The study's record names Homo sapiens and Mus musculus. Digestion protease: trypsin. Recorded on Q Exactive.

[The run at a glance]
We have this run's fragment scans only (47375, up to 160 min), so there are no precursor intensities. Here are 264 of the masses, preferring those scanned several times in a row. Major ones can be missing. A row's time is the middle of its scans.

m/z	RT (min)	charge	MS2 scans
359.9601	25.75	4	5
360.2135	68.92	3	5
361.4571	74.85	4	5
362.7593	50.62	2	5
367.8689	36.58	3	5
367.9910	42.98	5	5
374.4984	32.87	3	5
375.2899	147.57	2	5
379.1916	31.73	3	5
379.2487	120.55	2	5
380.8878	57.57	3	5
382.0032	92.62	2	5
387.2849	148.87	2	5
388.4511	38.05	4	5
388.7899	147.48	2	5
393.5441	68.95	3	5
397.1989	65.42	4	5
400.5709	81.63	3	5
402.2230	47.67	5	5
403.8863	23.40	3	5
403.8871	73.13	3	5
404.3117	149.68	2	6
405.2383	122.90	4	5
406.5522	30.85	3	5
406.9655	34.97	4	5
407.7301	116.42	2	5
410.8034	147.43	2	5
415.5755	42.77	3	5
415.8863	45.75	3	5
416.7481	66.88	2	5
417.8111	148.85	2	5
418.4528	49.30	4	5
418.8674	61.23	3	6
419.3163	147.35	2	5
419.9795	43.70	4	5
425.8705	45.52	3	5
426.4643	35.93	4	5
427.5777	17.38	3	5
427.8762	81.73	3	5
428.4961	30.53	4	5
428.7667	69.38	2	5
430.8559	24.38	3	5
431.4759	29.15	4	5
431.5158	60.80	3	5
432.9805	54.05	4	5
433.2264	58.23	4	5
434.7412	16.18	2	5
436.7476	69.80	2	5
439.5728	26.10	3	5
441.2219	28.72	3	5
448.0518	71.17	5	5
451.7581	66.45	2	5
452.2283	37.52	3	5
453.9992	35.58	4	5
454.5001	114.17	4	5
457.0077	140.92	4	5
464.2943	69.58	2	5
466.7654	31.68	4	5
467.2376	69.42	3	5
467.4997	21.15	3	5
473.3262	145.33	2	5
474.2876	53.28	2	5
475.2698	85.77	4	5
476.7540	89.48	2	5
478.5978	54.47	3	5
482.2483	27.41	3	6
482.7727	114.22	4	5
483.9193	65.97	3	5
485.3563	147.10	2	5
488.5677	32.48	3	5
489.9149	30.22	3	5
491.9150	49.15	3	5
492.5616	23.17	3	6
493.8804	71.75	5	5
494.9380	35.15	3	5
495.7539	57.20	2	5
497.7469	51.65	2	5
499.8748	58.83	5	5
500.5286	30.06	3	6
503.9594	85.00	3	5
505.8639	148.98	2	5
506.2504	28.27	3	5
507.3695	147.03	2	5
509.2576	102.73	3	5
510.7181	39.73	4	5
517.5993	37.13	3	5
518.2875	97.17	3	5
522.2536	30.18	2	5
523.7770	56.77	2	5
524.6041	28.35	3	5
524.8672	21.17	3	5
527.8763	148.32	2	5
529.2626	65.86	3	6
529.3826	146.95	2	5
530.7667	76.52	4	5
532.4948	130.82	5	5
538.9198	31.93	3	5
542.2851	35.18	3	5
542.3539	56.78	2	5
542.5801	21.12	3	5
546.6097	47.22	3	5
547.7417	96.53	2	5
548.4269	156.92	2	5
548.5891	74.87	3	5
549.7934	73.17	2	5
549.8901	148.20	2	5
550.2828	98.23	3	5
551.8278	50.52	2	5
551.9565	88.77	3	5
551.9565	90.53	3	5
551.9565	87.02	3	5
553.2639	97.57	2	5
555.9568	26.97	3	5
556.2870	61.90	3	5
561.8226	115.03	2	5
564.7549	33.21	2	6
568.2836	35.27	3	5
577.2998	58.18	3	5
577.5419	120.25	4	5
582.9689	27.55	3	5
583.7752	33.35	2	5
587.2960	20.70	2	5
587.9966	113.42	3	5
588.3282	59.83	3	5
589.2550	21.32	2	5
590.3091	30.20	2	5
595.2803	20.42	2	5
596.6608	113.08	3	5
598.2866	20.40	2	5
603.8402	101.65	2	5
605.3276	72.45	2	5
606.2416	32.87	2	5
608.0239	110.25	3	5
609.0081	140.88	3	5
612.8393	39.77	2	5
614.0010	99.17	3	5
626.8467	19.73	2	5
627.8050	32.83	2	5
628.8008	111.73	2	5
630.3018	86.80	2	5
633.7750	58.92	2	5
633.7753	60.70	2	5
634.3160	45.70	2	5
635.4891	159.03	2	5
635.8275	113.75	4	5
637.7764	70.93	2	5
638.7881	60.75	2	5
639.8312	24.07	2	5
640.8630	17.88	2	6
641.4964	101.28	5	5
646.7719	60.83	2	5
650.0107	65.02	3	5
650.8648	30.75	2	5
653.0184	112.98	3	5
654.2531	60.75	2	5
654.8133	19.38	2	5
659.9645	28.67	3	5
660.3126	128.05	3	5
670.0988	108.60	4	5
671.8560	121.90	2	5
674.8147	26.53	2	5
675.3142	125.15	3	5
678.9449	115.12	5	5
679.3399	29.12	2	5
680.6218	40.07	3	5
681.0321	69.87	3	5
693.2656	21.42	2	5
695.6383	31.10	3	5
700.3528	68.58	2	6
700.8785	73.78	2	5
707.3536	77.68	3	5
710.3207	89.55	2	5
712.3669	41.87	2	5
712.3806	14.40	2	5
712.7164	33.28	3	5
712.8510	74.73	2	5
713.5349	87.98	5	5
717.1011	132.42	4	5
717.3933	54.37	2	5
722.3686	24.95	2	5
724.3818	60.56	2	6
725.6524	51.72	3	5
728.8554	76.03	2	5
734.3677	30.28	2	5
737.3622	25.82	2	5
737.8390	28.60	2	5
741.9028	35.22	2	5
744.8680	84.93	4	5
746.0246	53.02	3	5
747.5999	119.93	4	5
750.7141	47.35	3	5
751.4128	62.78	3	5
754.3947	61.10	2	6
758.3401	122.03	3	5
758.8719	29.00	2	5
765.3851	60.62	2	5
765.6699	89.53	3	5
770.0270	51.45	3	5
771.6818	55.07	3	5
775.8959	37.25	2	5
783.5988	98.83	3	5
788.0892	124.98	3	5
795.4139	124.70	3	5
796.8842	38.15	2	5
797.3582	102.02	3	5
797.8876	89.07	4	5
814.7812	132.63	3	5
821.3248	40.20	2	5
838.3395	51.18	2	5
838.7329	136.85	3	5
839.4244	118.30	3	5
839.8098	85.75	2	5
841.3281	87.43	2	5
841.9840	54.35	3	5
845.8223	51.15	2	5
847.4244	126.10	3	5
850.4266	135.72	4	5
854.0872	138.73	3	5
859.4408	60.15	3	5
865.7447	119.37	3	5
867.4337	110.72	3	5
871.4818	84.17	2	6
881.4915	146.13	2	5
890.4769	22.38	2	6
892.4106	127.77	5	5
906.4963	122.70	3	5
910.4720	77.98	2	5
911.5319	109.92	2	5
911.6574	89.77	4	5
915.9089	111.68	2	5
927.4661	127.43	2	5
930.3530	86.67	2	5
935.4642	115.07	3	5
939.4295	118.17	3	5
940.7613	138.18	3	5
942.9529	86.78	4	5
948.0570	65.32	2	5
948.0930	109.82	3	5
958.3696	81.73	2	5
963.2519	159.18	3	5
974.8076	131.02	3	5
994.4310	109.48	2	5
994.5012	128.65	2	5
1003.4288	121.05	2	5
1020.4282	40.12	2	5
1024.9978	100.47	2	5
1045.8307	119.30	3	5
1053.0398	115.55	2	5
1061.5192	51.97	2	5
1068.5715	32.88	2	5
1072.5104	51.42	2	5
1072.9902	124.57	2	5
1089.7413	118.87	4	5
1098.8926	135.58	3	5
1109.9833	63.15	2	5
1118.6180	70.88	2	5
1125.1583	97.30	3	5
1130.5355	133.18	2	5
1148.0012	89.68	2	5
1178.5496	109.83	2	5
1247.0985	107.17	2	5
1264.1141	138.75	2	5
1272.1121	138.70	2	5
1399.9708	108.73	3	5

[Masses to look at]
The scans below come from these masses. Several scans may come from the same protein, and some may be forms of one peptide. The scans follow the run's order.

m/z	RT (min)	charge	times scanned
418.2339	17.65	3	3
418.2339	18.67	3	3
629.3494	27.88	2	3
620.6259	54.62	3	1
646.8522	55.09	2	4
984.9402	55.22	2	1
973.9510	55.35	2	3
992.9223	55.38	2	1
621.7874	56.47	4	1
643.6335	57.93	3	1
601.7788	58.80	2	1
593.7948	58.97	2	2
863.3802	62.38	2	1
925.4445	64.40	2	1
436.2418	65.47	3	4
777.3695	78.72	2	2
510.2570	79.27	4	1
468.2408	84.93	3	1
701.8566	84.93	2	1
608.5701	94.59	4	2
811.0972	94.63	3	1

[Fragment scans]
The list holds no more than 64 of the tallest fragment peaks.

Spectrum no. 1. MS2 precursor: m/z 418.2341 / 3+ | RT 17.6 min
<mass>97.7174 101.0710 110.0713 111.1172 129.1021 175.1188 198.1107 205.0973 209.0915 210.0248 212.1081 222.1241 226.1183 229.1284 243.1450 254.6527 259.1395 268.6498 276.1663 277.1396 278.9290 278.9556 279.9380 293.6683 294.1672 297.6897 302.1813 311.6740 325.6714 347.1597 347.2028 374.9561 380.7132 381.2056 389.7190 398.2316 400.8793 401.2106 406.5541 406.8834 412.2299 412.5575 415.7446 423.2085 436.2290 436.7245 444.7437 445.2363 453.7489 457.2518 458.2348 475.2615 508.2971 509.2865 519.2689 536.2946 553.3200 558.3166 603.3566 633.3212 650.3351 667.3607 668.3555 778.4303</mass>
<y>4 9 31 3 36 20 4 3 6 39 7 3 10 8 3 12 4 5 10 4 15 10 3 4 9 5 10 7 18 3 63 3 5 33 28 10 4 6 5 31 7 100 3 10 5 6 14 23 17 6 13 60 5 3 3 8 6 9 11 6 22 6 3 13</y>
Marked peaks:
175.1188 y1 +R
276.1663 y2 +T
347.2028 y3 +A
475.2615 y4 +Q
603.3566 y5 +K
302.1813 y5++
415.7446 y7++ +IN
558.3166 y9++ +RE
294.1672 b2 +HR
423.2085 b3 +E
212.1081 b3++
536.2946 b4 +I
268.6498 b4++
650.3351 b5 +N
325.6714 b5++
778.4303 b6 +K
389.7190 b6++
453.7489 b7++ +Q
259.1395 y2-NH3
457.2518 y4-H2O
458.2348 y4-NH3
229.1284 y4-H2O++
293.6683 y5-NH3++
277.1396 b2-NH3
519.2689 b4-NH3
380.7132 b6-H2O++
381.2056 b6-NH3++
444.7437 b7-H2O++
445.2363 b7-NH3++
508.2971 a4
412.2299 precursor-H2O+++
412.5575 precursor-NH3+++
243.1450 internal NK
101.0710 immonium Q
110.0713 immonium H
Peptide candidates:
- HREINKQATR [very high]

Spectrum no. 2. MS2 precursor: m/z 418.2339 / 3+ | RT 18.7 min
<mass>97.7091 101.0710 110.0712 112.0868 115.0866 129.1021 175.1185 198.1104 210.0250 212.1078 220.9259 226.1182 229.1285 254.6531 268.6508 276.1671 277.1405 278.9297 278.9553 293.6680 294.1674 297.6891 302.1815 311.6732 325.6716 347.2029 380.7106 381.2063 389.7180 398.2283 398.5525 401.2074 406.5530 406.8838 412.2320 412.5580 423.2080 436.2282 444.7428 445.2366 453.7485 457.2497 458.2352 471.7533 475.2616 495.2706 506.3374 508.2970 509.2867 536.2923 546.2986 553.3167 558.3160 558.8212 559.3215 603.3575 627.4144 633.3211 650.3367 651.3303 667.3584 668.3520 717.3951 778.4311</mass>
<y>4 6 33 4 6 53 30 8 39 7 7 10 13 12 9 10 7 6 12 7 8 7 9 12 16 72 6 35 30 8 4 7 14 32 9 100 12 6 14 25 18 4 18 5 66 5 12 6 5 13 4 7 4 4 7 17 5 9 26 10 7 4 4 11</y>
The same precursor as scan 1. The peaks in common include scan 1's b7++, y1, y2, y3, y4, y5, y5++ and y9++.
Marked peaks:
175.1185 y1 +R
276.1671 y2 +T
347.2029 y3 +A
475.2616 y4 +Q
603.3575 y5 +K
302.1815 y5++
717.3951 y6 +N
558.3160 y9++ +REI
294.1674 b2 +HR
423.2080 b3 +E
212.1078 b3++
536.2923 b4 +I
268.6508 b4++
650.3367 b5 +N
325.6716 b5++
778.4311 b6 +K
389.7180 b6++
453.7485 b7++ +Q
457.2497 y4-H2O
458.2352 y4-NH3
229.1285 y4-H2O++
293.6680 y5-NH3++
471.7533 y8-NH3++
277.1405 b2-NH3
380.7106 b6-H2O++
381.2063 b6-NH3++
444.7428 b7-H2O++
445.2366 b7-NH3++
508.2970 a4
412.2320 precursor-H2O+++
412.5580 precursor-NH3+++
101.0710 immonium Q
110.0712 immonium H
112.0868 immonium R-NH3
558.8212 y9++ isotope
Peptide candidates:
- HREINKQATR [very high]

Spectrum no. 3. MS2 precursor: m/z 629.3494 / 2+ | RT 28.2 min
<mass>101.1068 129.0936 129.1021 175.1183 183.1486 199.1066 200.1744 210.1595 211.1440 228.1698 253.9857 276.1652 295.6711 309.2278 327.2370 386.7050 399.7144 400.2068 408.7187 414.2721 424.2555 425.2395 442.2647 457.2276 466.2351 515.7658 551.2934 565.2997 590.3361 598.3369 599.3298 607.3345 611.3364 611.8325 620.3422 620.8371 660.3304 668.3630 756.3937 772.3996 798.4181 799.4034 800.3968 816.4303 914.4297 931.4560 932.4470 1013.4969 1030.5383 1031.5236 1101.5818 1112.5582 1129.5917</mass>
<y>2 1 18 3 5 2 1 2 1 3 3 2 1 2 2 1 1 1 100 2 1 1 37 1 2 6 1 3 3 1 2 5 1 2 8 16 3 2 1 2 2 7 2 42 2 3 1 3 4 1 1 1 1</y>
Marked peaks:
175.1183 y1 +R
276.1652 y2 +T
590.3361 y5 +TGR
295.6711 y5++
816.4303 y7 +PE
408.7187 y7++
931.4560 y8 +D
466.2351 y8++
515.7658 y9++ +V
1129.5917 y10 +V
565.2997 y10++
228.1698 b2 +KV
327.2370 b3 +V
442.2647 b4 +D
668.3630 b6 +PE
798.4181 y7-H2O
799.4034 y7-NH3
399.7144 y7-H2O++
400.2068 y7-NH3++
914.4297 y8-NH3
457.2276 y8-H2O++
1013.4969 y9-NH3
1112.5582 y10-NH3
210.1595 b2-H2O
211.1440 b2-NH3
309.2278 b3-H2O
424.2555 b4-H2O
425.2395 b4-NH3
101.1068 a1
200.1744 a2
414.2721 a4
620.3422 precursor-H2O++
620.8371 precursor-NH3++
Peptide candidates:
- KVVDPETGRTR [very high]

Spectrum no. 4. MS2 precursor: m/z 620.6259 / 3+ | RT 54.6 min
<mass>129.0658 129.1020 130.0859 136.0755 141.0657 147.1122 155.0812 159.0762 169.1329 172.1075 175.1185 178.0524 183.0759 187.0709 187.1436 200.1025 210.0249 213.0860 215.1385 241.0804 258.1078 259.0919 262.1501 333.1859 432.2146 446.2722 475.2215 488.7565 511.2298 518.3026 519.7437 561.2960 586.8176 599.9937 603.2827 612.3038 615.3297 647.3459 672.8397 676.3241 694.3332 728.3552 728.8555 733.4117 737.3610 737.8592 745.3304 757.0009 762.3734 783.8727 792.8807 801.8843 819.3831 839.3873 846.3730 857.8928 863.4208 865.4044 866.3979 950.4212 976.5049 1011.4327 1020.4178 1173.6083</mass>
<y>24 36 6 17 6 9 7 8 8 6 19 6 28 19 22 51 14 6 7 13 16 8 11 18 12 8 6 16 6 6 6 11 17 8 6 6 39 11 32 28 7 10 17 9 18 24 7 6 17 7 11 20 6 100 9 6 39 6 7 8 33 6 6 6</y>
Marked peaks:
175.1185 y1 +R
262.1501 y2 +S
518.3026 y4 +QK
647.3459 y5 +E
762.3734 y6 +D
863.4208 y7 +T
432.2146 y7++
976.5049 y8 +L
488.7565 y8++
586.8176 y10++ +PV
615.3297 y11++ +G
672.8397 y12++ +D
737.3610 y13++ +E
801.8843 y14++ +E
866.3979 y15++ +E
129.0658 b2 +AG
258.1078 b3 +E
728.3552 y13-H2O++
728.8555 y13-NH3++
792.8807 y14-H2O++
857.8928 y15-NH3++
737.8592 y13++ isotope
Peptide candidates:
- AGEEEDGPVLTDEQKSR [very high]

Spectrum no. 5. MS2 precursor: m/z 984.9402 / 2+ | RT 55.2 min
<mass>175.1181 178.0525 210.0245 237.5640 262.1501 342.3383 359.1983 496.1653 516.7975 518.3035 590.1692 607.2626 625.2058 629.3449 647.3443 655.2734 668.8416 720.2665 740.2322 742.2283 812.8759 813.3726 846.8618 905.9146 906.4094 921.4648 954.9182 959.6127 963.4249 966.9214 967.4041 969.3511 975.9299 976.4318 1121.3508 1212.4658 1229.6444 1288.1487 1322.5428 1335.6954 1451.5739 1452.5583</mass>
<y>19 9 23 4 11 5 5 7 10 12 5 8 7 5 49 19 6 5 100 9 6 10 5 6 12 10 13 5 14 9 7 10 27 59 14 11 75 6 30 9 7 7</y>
Marked peaks:
175.1181 y1 +R
262.1501 y2 +S
518.3035 y4 +QK
647.3443 y5 +E
1229.6444 y11
496.1653 b5
625.2058 b6 +E
740.2322 b7 +D
1322.5428 b13
1451.5739 b14 +E
975.9299 precursor-H2O++
976.4318 precursor-NH3++
Peptide candidates:
- SAGEEEDGPVLTDEQKSR plus a sodium ion in place of a proton (+21.982 Da), site not determined [low]

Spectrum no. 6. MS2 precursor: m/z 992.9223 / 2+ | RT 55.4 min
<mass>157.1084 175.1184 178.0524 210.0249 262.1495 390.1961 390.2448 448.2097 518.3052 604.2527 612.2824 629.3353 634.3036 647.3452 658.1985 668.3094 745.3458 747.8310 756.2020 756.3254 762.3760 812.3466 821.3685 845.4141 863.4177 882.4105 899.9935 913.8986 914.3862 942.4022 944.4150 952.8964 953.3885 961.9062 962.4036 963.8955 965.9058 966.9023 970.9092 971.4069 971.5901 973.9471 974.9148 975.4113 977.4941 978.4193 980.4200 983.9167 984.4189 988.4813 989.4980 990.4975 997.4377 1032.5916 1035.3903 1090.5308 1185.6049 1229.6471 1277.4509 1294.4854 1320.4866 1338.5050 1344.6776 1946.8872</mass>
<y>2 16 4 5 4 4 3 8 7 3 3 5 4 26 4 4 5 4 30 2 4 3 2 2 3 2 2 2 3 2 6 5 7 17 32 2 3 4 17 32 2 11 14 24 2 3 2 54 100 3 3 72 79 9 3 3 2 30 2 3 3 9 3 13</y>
Compared with scan 4, this peptide measures about 124.97 Da heavier. The peaks in common include that scan's y1, y2, y4, y5, y6 and y7.
Marked peaks:
175.1184 y1 +R
262.1495 y2 +S
390.2448 y3 +K
518.3052 y4 +Q
647.3452 y5 +E
762.3760 y6 +D
863.4177 y7 +T
1229.6471 y11
1344.6776 y12 +D
913.8986 y16++
756.2020 b7
1338.5050 b13
157.1084 y1-H2O
629.3353 y5-H2O
745.3458 y6-NH3
845.4141 y7-H2O
1320.4866 b13-H2O
983.9167 precursor-H2O++
984.4189 precursor-NH3++
Peptide candidates:
- SAGEEEDGPVLTDEQKSR and a calcium ion in place of two protons (+37.947 Da), position not fixed by the fragments [high]

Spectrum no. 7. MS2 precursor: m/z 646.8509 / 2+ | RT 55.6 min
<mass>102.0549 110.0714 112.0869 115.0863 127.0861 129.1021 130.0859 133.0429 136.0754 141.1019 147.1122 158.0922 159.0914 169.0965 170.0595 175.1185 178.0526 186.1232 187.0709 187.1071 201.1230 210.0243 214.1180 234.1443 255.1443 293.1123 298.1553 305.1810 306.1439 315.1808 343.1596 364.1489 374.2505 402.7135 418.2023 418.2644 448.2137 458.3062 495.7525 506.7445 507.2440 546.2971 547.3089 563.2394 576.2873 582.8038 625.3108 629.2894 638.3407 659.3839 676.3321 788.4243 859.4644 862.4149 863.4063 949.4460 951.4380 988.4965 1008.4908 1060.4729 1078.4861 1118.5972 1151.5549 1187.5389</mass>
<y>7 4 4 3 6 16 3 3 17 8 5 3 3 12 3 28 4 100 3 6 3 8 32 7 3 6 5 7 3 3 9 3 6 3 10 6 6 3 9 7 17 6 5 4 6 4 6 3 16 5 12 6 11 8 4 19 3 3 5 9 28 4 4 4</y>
Marked peaks:
175.1185 y1 +R
458.3062 y4 +VAL
1008.4908 y8
582.8038 y9++ +R
418.2023 b6++
1118.5972 b9 +VAL
158.0922 y1-NH3
495.7525 y8-H2O++
638.3407 precursor-NH3++
102.0549 immonium E
112.0869 immonium R-NH3
136.0754 immonium Y
Peptide candidates:
- KRYEEEVALR [high]
Another precursor seems to contribute: NVESGEEELASK, charge 2, m/z 646.30; its peaks: y1 147.1122, b2 214.1180, y2 234.1443, y3 305.1810, b3 343.1596, y4 418.2644, y5 547.3089, y8 862.4149, y9 949.4460, y10 1078.4861

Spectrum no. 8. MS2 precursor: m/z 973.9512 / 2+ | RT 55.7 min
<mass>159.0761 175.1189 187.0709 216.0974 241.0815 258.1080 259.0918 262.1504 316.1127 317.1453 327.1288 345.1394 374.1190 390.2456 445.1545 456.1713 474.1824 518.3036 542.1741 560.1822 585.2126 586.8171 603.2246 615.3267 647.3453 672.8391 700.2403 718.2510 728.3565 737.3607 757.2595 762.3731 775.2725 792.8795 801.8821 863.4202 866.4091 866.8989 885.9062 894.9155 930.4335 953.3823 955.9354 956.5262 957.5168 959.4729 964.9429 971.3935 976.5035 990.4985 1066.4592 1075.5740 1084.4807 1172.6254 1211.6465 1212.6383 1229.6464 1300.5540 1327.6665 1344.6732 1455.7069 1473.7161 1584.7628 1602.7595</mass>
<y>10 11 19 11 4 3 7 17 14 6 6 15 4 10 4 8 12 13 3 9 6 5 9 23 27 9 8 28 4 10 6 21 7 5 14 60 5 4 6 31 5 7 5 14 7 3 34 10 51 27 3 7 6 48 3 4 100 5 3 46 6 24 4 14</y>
Compared with scan 6, the neutral mass is about 37.94 Da lighter. Recurring here: scan 6's y2, y3, y4, y5, y6, y7, y11 and y12. Moved by the same mass, divided by the ion's charge: that scan's b7 to 718.2510, b13 to 1300.5540, y16++ to 894.9155.
Marked peaks:
175.1189 y1 +R
262.1504 y2 +S
390.2456 y3 +K
518.3036 y4 +Q
647.3453 y5 +E
762.3731 y6 +D
863.4202 y7 +T
976.5035 y8 +L
1075.5740 y9 +V
1172.6254 y10 +P
586.8171 y10++
1229.6464 y11 +G
615.3267 y11++
1344.6732 y12 +D
672.8391 y12++
1473.7161 y13 +E
737.3607 y13++
1602.7595 y14 +E
801.8821 y14++
866.4091 y15++ +E
894.9155 y16++ +G
930.4335 y17++ +A
159.0761 b2 +SA
216.0974 b3 +G
345.1394 b4 +E
474.1824 b5 +E
603.2246 b6 +E
718.2510 b7 +D
775.2725 b8 +G
971.3935 b10 +PV
1084.4807 b11 +L
1300.5540 b13 +TD
959.4729 y8-NH3
1211.6465 y11-H2O
1455.7069 y13-H2O
728.3565 y13-H2O++
792.8795 y14-H2O++
885.9062 y16-H2O++
327.1288 b4-H2O
456.1713 b5-H2O
585.2126 b6-H2O
700.2403 b7-H2O
757.2595 b8-H2O
953.3823 b10-H2O
1066.4592 b11-H2O
317.1453 a4
964.9429 precursor-H2O++
187.0709 internal GE
241.0815 internal EE-H2O
258.1080 internal EQ
259.0918 internal EE
316.1127 internal GEE
374.1190 internal EED
445.1545 internal GEEE
Peptide candidates:
- SAGEEEDGPVLTDEQKSR [very high]

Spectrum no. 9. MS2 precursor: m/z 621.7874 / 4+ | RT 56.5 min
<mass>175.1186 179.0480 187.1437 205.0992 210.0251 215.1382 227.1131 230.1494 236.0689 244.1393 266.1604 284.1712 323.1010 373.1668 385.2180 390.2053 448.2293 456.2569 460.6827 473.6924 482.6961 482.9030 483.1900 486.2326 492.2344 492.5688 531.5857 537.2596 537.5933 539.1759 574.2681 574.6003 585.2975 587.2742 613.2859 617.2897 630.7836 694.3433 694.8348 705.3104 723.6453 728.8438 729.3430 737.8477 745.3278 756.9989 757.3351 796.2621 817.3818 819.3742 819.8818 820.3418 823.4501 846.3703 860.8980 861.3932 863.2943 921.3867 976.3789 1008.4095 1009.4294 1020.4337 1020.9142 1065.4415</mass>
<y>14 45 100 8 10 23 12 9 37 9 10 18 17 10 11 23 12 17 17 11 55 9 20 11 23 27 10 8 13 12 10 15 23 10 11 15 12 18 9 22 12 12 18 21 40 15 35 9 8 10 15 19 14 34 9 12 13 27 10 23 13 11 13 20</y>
Marked peaks: -
Peptide candidates: not identified

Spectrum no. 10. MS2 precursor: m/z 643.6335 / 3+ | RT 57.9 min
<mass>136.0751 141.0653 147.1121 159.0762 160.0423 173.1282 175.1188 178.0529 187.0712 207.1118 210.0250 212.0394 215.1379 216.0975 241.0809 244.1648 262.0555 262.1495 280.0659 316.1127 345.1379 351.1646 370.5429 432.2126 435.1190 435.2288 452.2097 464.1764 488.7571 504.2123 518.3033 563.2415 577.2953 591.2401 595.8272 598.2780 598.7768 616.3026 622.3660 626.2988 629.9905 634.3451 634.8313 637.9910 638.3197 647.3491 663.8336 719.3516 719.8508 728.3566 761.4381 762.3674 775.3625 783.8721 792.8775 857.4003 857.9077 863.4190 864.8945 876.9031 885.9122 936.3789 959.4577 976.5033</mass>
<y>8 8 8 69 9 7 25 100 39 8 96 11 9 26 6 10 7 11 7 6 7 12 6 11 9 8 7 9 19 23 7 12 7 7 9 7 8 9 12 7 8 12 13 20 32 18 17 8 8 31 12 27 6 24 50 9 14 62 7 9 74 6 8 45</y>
Against scan 8, this peptide measures about 18.01 Da lighter. Recurring here: scan 8's b4, y1, y2, y4, y5, y6, y7 and y8. Shifted by that mass, divided by the ion's charge: scan 8's y12++ to 663.8336, y13++ to 728.3566, y14++ to 792.8775, y15++ to 857.4003, y16++ to 885.9122.
Marked peaks:
175.1188 y1 +R
262.1495 y2 +S
518.3033 y4 +QK
647.3491 y5 +E
762.3674 y6 +D
863.4190 y7 +T
432.2126 y7++
976.5033 y8 +L
488.7571 y8++
663.8336 y12++
728.3566 y13++ +E
792.8775 y14++ +E
857.4003 y15++ +E
885.9122 y16++ +G
159.0762 b2 +SA
216.0975 b3 +G
345.1379 b4 +E
719.3516 y13-H2O++
719.8508 y13-NH3++
783.8721 y14-H2O++
876.9031 y16-H2O++
141.0653 b2-H2O
187.0712 internal GE
215.1379 internal LT
316.1127 internal GEE
351.1646 internal D[-18.0106]GPV
857.9077 y15++ isotope
Peptide candidates:
- SAGEEED[-18.0106]GPVLTDEQKSR [high]

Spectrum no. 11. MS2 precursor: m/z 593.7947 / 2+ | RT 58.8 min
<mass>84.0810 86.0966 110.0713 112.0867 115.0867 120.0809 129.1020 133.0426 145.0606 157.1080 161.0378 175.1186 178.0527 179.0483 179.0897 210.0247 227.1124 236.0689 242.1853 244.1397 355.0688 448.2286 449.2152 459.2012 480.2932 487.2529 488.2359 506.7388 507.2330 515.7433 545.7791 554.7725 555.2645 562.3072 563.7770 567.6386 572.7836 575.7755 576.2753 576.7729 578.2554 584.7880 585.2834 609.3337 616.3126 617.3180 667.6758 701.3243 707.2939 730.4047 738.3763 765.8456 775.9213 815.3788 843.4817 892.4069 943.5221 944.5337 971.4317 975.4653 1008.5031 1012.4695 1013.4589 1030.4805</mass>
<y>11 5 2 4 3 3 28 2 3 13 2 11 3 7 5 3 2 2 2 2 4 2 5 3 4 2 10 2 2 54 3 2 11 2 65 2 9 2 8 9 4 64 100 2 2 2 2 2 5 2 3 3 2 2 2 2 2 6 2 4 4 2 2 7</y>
Marked peaks: -
Peptide candidates: unidentified

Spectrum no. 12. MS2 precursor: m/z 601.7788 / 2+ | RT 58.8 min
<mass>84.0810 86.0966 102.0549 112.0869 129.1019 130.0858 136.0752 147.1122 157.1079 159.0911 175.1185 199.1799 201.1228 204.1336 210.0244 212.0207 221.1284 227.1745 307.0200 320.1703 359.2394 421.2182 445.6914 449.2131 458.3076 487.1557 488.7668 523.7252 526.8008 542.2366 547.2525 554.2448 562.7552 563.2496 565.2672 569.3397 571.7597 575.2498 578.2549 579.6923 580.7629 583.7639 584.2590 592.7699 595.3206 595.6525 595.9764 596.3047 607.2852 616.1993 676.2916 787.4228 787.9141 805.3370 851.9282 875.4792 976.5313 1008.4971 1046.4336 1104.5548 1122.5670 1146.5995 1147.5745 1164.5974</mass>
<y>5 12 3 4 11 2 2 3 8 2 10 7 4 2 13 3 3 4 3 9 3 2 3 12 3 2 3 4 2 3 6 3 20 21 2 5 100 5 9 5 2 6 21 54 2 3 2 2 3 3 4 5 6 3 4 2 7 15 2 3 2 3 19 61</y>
Marked peaks:
175.1185 y1 +R
359.2394 y3 +AL
458.3076 y4 +V
1046.4336 y8
523.7252 y8++
320.1703 b2 +RY
449.2131 b3 +E
616.1993 b4 +E[+37.9469]
157.1079 y1-H2O
569.3397 y5-H2O
421.2182 a3
592.7699 precursor-H2O++
86.0966 immonium L/I
102.0549 immonium E
112.0869 immonium R-NH3
136.0752 immonium Y
Peptide candidates:
- RYEEEVALR and a calcium ion in place of two protons (+37.947 Da), position not fixed by the fragments [moderate]

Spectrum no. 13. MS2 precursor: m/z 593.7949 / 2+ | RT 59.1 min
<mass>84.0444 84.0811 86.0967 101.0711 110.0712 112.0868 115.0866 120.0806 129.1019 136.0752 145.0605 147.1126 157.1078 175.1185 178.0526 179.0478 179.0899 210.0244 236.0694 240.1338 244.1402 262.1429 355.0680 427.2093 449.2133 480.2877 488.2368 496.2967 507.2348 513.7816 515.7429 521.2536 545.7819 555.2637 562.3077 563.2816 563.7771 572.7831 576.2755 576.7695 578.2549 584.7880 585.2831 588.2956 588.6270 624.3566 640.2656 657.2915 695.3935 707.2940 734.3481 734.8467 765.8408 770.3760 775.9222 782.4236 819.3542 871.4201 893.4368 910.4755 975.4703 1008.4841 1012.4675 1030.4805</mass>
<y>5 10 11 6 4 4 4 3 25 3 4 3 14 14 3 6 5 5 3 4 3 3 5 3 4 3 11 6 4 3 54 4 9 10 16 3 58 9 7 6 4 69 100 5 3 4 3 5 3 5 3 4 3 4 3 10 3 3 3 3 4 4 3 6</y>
Marked peaks: -
Peptide candidates: no confident match

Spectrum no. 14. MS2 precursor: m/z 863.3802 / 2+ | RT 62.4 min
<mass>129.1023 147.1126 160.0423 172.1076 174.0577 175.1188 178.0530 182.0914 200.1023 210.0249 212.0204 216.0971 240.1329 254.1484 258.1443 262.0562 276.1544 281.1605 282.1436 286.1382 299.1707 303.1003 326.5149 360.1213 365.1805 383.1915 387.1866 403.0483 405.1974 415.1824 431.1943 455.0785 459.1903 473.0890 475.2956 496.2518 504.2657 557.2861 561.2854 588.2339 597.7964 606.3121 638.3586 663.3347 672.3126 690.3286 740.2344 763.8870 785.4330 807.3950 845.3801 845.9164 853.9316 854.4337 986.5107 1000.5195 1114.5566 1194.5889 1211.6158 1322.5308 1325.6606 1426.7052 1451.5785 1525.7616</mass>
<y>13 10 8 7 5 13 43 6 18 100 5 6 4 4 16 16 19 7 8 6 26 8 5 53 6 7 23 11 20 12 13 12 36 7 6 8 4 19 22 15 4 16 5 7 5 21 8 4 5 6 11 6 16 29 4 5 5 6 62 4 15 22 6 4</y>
Marked peaks:
147.1126 y1 +K
986.5107 y9
216.0971 b3 +SAG
740.2344 b7
1322.5308 b13
1451.5785 b14 +E
129.1023 y1-H2O
258.1443 y2-NH3
387.1866 y3-NH3
Peptide candidates:
- SAGEEEDGPVLTDEQK and a sodium ion in place of a proton (+21.982 Da), position not fixed by the fragments [low]

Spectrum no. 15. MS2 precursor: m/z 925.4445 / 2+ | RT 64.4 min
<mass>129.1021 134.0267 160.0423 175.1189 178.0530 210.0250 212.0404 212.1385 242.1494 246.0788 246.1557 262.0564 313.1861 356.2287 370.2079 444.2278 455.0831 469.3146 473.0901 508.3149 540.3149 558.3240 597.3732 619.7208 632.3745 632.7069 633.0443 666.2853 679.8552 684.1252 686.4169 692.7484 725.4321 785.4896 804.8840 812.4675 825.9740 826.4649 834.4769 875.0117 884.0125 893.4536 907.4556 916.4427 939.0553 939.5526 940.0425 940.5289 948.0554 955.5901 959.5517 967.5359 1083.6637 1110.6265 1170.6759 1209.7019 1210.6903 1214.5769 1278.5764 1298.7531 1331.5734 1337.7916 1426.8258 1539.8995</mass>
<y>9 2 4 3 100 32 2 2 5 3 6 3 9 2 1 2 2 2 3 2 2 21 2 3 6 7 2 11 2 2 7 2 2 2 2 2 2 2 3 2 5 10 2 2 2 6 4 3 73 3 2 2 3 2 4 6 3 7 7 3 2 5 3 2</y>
Marked peaks:
175.1189 y1 +R
246.1557 y2 +A
1278.5764 y10
804.8840 y13++ +AMK
242.1494 b2 +IQ
313.1861 b3 +A
444.2278 b4 +M
1214.5769 y10-CH4SO
893.4536 precursor-CH4SO++
916.4427 precursor-H2O++
Peptide candidates:
- IQAMKPM[+15.9949]TKEEWDAR [high]

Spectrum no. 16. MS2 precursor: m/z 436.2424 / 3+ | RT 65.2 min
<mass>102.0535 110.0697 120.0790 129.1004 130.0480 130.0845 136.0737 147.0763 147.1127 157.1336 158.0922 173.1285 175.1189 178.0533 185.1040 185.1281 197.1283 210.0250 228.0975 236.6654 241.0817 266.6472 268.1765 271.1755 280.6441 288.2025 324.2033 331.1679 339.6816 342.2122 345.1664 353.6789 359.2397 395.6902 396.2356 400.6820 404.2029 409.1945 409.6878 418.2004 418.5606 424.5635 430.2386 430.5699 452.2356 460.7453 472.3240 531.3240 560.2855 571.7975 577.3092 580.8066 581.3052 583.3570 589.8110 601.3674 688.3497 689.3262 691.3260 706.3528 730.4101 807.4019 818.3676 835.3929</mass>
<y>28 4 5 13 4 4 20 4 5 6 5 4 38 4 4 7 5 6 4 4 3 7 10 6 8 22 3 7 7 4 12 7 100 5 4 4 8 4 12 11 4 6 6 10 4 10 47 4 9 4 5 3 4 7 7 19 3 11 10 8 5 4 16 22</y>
Marked peaks: -
Peptide candidates: no reliable match

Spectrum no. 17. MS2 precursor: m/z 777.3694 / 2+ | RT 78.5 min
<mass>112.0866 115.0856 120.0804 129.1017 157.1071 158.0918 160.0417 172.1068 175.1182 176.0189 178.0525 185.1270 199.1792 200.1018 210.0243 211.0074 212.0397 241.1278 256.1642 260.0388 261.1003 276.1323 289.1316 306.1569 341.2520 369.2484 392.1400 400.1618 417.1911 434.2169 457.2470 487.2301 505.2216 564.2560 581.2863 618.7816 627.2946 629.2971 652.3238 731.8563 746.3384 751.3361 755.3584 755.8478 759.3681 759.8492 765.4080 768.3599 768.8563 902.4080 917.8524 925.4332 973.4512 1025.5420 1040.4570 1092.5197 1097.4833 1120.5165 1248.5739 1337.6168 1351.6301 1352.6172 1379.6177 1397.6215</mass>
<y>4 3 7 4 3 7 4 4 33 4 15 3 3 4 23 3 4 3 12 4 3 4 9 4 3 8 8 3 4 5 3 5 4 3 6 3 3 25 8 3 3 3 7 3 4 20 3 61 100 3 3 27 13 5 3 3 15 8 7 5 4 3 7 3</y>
Marked peaks:
175.1182 y1 +R
306.1569 y2 +M
434.2169 y3 +Q
581.2863 y4 +F
652.3238 y5 +A
765.4080 y6 +L
925.4332 y7 +C[+57.0215]
1040.4570 y8 +D
1097.4833 y9 +G
627.2946 y10++ +R
200.1018 b2 +QA
457.2470 b4 +TR
629.2971 b6 +GD
902.4080 b8 +C[+57.0215]L
973.4512 b9 +A
487.2301 b9++
1120.5165 b10 +F
1248.5739 b11 +Q
1379.6177 b12 +M
157.1071 y1-H2O
158.0918 y1-NH3
289.1316 y2-NH3
417.1911 y3-NH3
564.2560 y4-NH3
618.7816 y10-NH3++
1337.6168 y11-NH3
172.1068 a2
1092.5197 a10
768.3599 precursor-H2O++
768.8563 precursor-NH3++
185.1270 internal LA
276.1323 internal FQ
112.0866 immonium R-NH3
120.0804 immonium F
Peptide candidates:
- QATRGDC[+57.0215]LAFQMR [very high]

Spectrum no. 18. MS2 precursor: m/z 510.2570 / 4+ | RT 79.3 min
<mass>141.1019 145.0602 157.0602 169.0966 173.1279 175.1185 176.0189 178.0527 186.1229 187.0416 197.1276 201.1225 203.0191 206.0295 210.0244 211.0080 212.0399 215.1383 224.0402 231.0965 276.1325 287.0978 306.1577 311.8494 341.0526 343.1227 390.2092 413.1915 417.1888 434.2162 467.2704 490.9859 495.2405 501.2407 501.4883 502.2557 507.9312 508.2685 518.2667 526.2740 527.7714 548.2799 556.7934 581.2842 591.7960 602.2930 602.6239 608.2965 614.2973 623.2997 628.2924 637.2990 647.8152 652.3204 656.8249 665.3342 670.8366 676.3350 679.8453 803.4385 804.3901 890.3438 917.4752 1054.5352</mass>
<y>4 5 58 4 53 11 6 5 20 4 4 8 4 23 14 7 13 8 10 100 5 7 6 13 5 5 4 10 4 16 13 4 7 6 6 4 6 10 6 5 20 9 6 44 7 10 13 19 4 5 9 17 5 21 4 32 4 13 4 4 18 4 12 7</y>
Against scan 17, this peptide measures about 484.27 Da heavier. The peaks in common include scan 17's y1, y2, y3, y4 and y5.
Marked peaks:
175.1185 y1 +R
306.1577 y2 +M
434.2162 y3 +Q
581.2842 y4 +F
652.3204 y5 +A
637.2990 b11++
417.1888 y3-NH3
548.2799 b10-H2O++
628.2924 b11-H2O++
215.1383 a2
Peptide candidates:
- EINKQATRGDC[+57.0215]LAFQMR [high]
Another precursor seems to contribute: SIFQHIQSAQSQR, charge 3, m/z 510.60; its peaks: b2 201.1225, y3 390.2092, y4 518.2667, y6 676.3350, y7 804.3901, y8 917.4752, y9 1054.5352

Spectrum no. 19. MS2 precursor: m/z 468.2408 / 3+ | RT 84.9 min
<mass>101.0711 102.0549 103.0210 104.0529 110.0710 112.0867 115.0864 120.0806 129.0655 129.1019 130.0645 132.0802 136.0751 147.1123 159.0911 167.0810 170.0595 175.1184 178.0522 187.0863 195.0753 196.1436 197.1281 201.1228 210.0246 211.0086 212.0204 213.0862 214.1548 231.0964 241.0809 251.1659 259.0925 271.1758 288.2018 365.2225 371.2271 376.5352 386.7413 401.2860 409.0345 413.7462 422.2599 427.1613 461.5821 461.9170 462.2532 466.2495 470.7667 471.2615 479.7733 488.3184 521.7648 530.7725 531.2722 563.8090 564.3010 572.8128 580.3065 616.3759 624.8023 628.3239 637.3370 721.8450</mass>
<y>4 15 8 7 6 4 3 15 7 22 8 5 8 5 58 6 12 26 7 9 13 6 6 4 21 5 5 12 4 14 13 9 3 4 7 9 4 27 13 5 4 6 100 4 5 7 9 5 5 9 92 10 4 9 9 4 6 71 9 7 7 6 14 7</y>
Marked peaks:
175.1184 y1 +R
288.2018 y2 +I
401.2860 y3 +I
488.3184 y4 +S
616.3759 y5 +Q
386.7413 y6++ +R
422.2599 y7++ +A
479.7733 y8++ +D
572.8128 y9++ +W
637.3370 y10++ +E
259.0925 b2 +EE
271.1758 y2-NH3
413.7462 y7-NH3++
470.7667 y8-H2O++
471.2615 y8-NH3++
563.8090 y9-H2O++
564.3010 y9-NH3++
628.3239 y10-H2O++
241.0809 b2-H2O
427.1613 b3-H2O
102.0549 a1
231.0964 a2
201.1228 internal SI
101.0711 immonium Q
112.0867 immonium R-NH3
159.0911 immonium W
Peptide candidates:
- EEWDARQSIIR [very high]

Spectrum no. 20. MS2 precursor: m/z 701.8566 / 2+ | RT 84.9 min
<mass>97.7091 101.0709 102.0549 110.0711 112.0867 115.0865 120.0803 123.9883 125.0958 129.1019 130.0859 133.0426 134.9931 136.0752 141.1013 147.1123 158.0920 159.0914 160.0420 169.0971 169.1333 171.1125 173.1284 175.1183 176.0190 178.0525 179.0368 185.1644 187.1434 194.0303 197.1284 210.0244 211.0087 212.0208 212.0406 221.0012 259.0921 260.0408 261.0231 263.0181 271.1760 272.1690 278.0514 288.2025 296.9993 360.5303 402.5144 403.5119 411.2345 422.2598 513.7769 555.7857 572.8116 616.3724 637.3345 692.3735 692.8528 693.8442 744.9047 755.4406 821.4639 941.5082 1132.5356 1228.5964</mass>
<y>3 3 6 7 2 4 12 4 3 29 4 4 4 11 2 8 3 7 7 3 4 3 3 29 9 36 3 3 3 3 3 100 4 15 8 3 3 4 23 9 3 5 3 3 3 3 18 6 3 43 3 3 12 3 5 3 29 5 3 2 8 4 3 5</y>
Same neutral mass as scan 19, at another charge and at about the same time. Recurring here: that scan's b2, y1, y2, y5, y7++, y9++ and y10++.
Marked peaks:
175.1183 y1 +R
288.2025 y2 +I
616.3724 y5 +QSI
422.2598 y7++ +AR
572.8116 y9++ +WD
637.3345 y10++ +E
259.0921 b2 +EE
1228.5964 b10
158.0920 y1-NH3
271.1760 y2-NH3
941.5082 y8-NH3
102.0549 a1
692.8528 precursor-H2O++
101.0709 immonium Q
112.0867 immonium R-NH3
159.0914 immonium W
Peptide candidates:
- EEWDARQSIIR [very high]

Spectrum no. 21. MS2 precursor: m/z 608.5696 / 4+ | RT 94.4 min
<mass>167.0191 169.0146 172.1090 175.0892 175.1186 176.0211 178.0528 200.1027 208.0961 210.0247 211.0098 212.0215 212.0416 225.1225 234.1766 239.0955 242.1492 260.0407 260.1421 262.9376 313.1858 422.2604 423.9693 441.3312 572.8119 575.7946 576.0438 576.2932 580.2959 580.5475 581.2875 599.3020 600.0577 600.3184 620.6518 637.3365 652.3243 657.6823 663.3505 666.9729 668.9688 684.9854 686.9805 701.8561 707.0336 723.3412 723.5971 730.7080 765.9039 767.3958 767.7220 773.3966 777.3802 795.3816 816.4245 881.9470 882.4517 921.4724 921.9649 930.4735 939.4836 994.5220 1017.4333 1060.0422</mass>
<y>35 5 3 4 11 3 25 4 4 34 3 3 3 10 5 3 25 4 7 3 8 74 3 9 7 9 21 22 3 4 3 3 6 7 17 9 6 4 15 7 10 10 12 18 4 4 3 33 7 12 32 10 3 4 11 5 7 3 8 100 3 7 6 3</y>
Against scan 19, this peptide measures about 1028.55 Da heavier. Shared peaks include that scan's y1, y7++, y9++ and y10++.
Marked peaks:
175.1186 y1 +R
422.2604 y7++
572.8119 y9++ +WD
637.3365 y10++ +E
701.8561 y11++ +E
765.9039 y12++ +K
816.4245 y13++ +T
881.9470 y14++ +M
930.4735 y15++ +P
620.6518 y15+++
994.5220 y16++ +K
663.3505 y16+++
1060.0422 y17++ +M
707.0336 y17+++
730.7080 y18+++ +A
773.3966 y19+++ +Q
580.2959 y19++++
242.1492 b2 +IQ
313.1858 b3 +A
921.4724 y15-H2O++
921.9649 y15-NH3++
225.1225 b2-NH3
172.1090 internal QA-CO
200.1027 internal QA
260.1421 internal MK
580.5475 y19++++ isotope
882.4517 y14++ isotope
Peptide candidates:
- IQAMKPMTKEEWDARQSIIR [very high]

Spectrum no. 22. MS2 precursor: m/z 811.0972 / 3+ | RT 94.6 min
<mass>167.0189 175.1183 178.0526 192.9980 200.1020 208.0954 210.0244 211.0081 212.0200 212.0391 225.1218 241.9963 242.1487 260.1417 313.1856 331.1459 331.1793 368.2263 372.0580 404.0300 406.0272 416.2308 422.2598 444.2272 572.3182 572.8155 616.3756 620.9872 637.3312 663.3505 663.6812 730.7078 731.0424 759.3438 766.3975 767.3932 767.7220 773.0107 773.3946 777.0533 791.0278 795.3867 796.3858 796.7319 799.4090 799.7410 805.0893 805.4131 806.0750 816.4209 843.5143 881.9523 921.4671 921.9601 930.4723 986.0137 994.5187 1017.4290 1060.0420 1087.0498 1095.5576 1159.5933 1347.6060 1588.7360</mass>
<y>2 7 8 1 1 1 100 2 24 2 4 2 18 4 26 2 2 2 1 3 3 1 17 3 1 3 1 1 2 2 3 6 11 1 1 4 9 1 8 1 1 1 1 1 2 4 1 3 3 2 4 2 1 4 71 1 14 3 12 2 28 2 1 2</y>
The same neutral mass as scan 21, in a different charge state and at about the same time. Shared peaks include scan 21's y10++, y13++, y14++, y15++, y16++, y17++, y18+++ and y19+++.
Marked peaks:
175.1183 y1 +R
616.3756 y5
843.5143 y7 +AR
422.2598 y7++
572.8155 y9++ +WD
637.3312 y10++ +E
816.4209 y13++ +TKE
881.9523 y14++ +M
930.4723 y15++ +P
994.5187 y16++ +K
1060.0420 y17++ +M
1095.5576 y18++ +A
730.7078 y18+++
1159.5933 y19++ +Q
773.3946 y19+++
242.1487 b2 +IQ
313.1856 b3 +A
444.2272 b4 +M
572.3182 b5 +K
1588.7360 b13
921.4671 y15-H2O++
921.9601 y15-NH3++
986.0137 y16-NH3++
1087.0498 y18-NH3++
225.1218 b2-NH3
416.2308 a4
805.0893 precursor-H2O+++
805.4131 precursor-NH3+++
200.1020 internal QA
260.1417 internal MK
331.1793 internal AMK
731.0424 y18+++ isotope
Peptide candidates:
- IQAMKPMTKEEWDARQSIIR [high]

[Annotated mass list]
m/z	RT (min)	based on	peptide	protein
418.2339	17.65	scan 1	HREINKQATR	ARL6IP4
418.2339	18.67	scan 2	HREINKQATR	ARL6IP4
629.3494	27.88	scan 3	KVVDPETGRTR	ARL6IP4
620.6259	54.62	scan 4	AGEEEDGPVLTDEQKSR	ARL6IP4
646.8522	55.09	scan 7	KRYEEEVALR	Krt87 (or a close relative)
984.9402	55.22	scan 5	SAGEEEDGPVLTDEQKSR with a sodium ion in place of a proton (+21.982 Da) (unlocalised) (only a guess)	ARL6IP4, if the peptide is right
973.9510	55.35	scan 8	SAGEEEDGPVLTDEQKSR	ARL6IP4
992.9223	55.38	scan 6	SAGEEEDGPVLTDEQKSR with a calcium ion in place of two protons (+37.947 Da) (unlocalised)	ARL6IP4
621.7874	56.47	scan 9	unlabelled	-
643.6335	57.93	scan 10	SAGEEED[-18.0106]GPVLTDEQKSR	ARL6IP4
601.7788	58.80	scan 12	RYEEEVALR and a calcium ion in place of two protons (+37.947 Da), position not fixed by the fragments (uncertain)	Krt87 (or a close relative), if the peptide is right
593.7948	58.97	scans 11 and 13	unlabelled	-
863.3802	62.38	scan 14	SAGEEEDGPVLTDEQK with a sodium ion in place of a proton (+21.982 Da) (unlocalised) (only a guess)	ARL6IP4, if the peptide is right
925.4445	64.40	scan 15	IQAMKPM[+15.9949]TKEEWDAR	ARL6IP4
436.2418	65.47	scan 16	unlabelled	-
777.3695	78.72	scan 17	QATRGDC[+57.0215]LAFQMR	ARL6IP4
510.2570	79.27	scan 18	EINKQATRGDC[+57.0215]LAFQMR	ARL6IP4
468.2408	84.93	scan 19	EEWDARQSIIR	ARL6IP4
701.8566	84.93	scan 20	EEWDARQSIIR	ARL6IP4
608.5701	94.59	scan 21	IQAMKPMTKEEWDARQSIIR	ARL6IP4
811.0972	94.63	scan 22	IQAMKPMTKEEWDARQSIIR	ARL6IP4

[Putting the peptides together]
- Scans 1, 2, 3, 4, 6, 8, 10, 15, 17, 18, 19, 20, 21 and 22: 9 peptides of ADP-ribosylation factor-like protein 6-interacting protein 4 (ARL6IP4, Q66PJ3, Homo sapiens). These scans cover residues 148-196 and 214-232 of its 237 residues. Scans 5 and 14 may belong here too.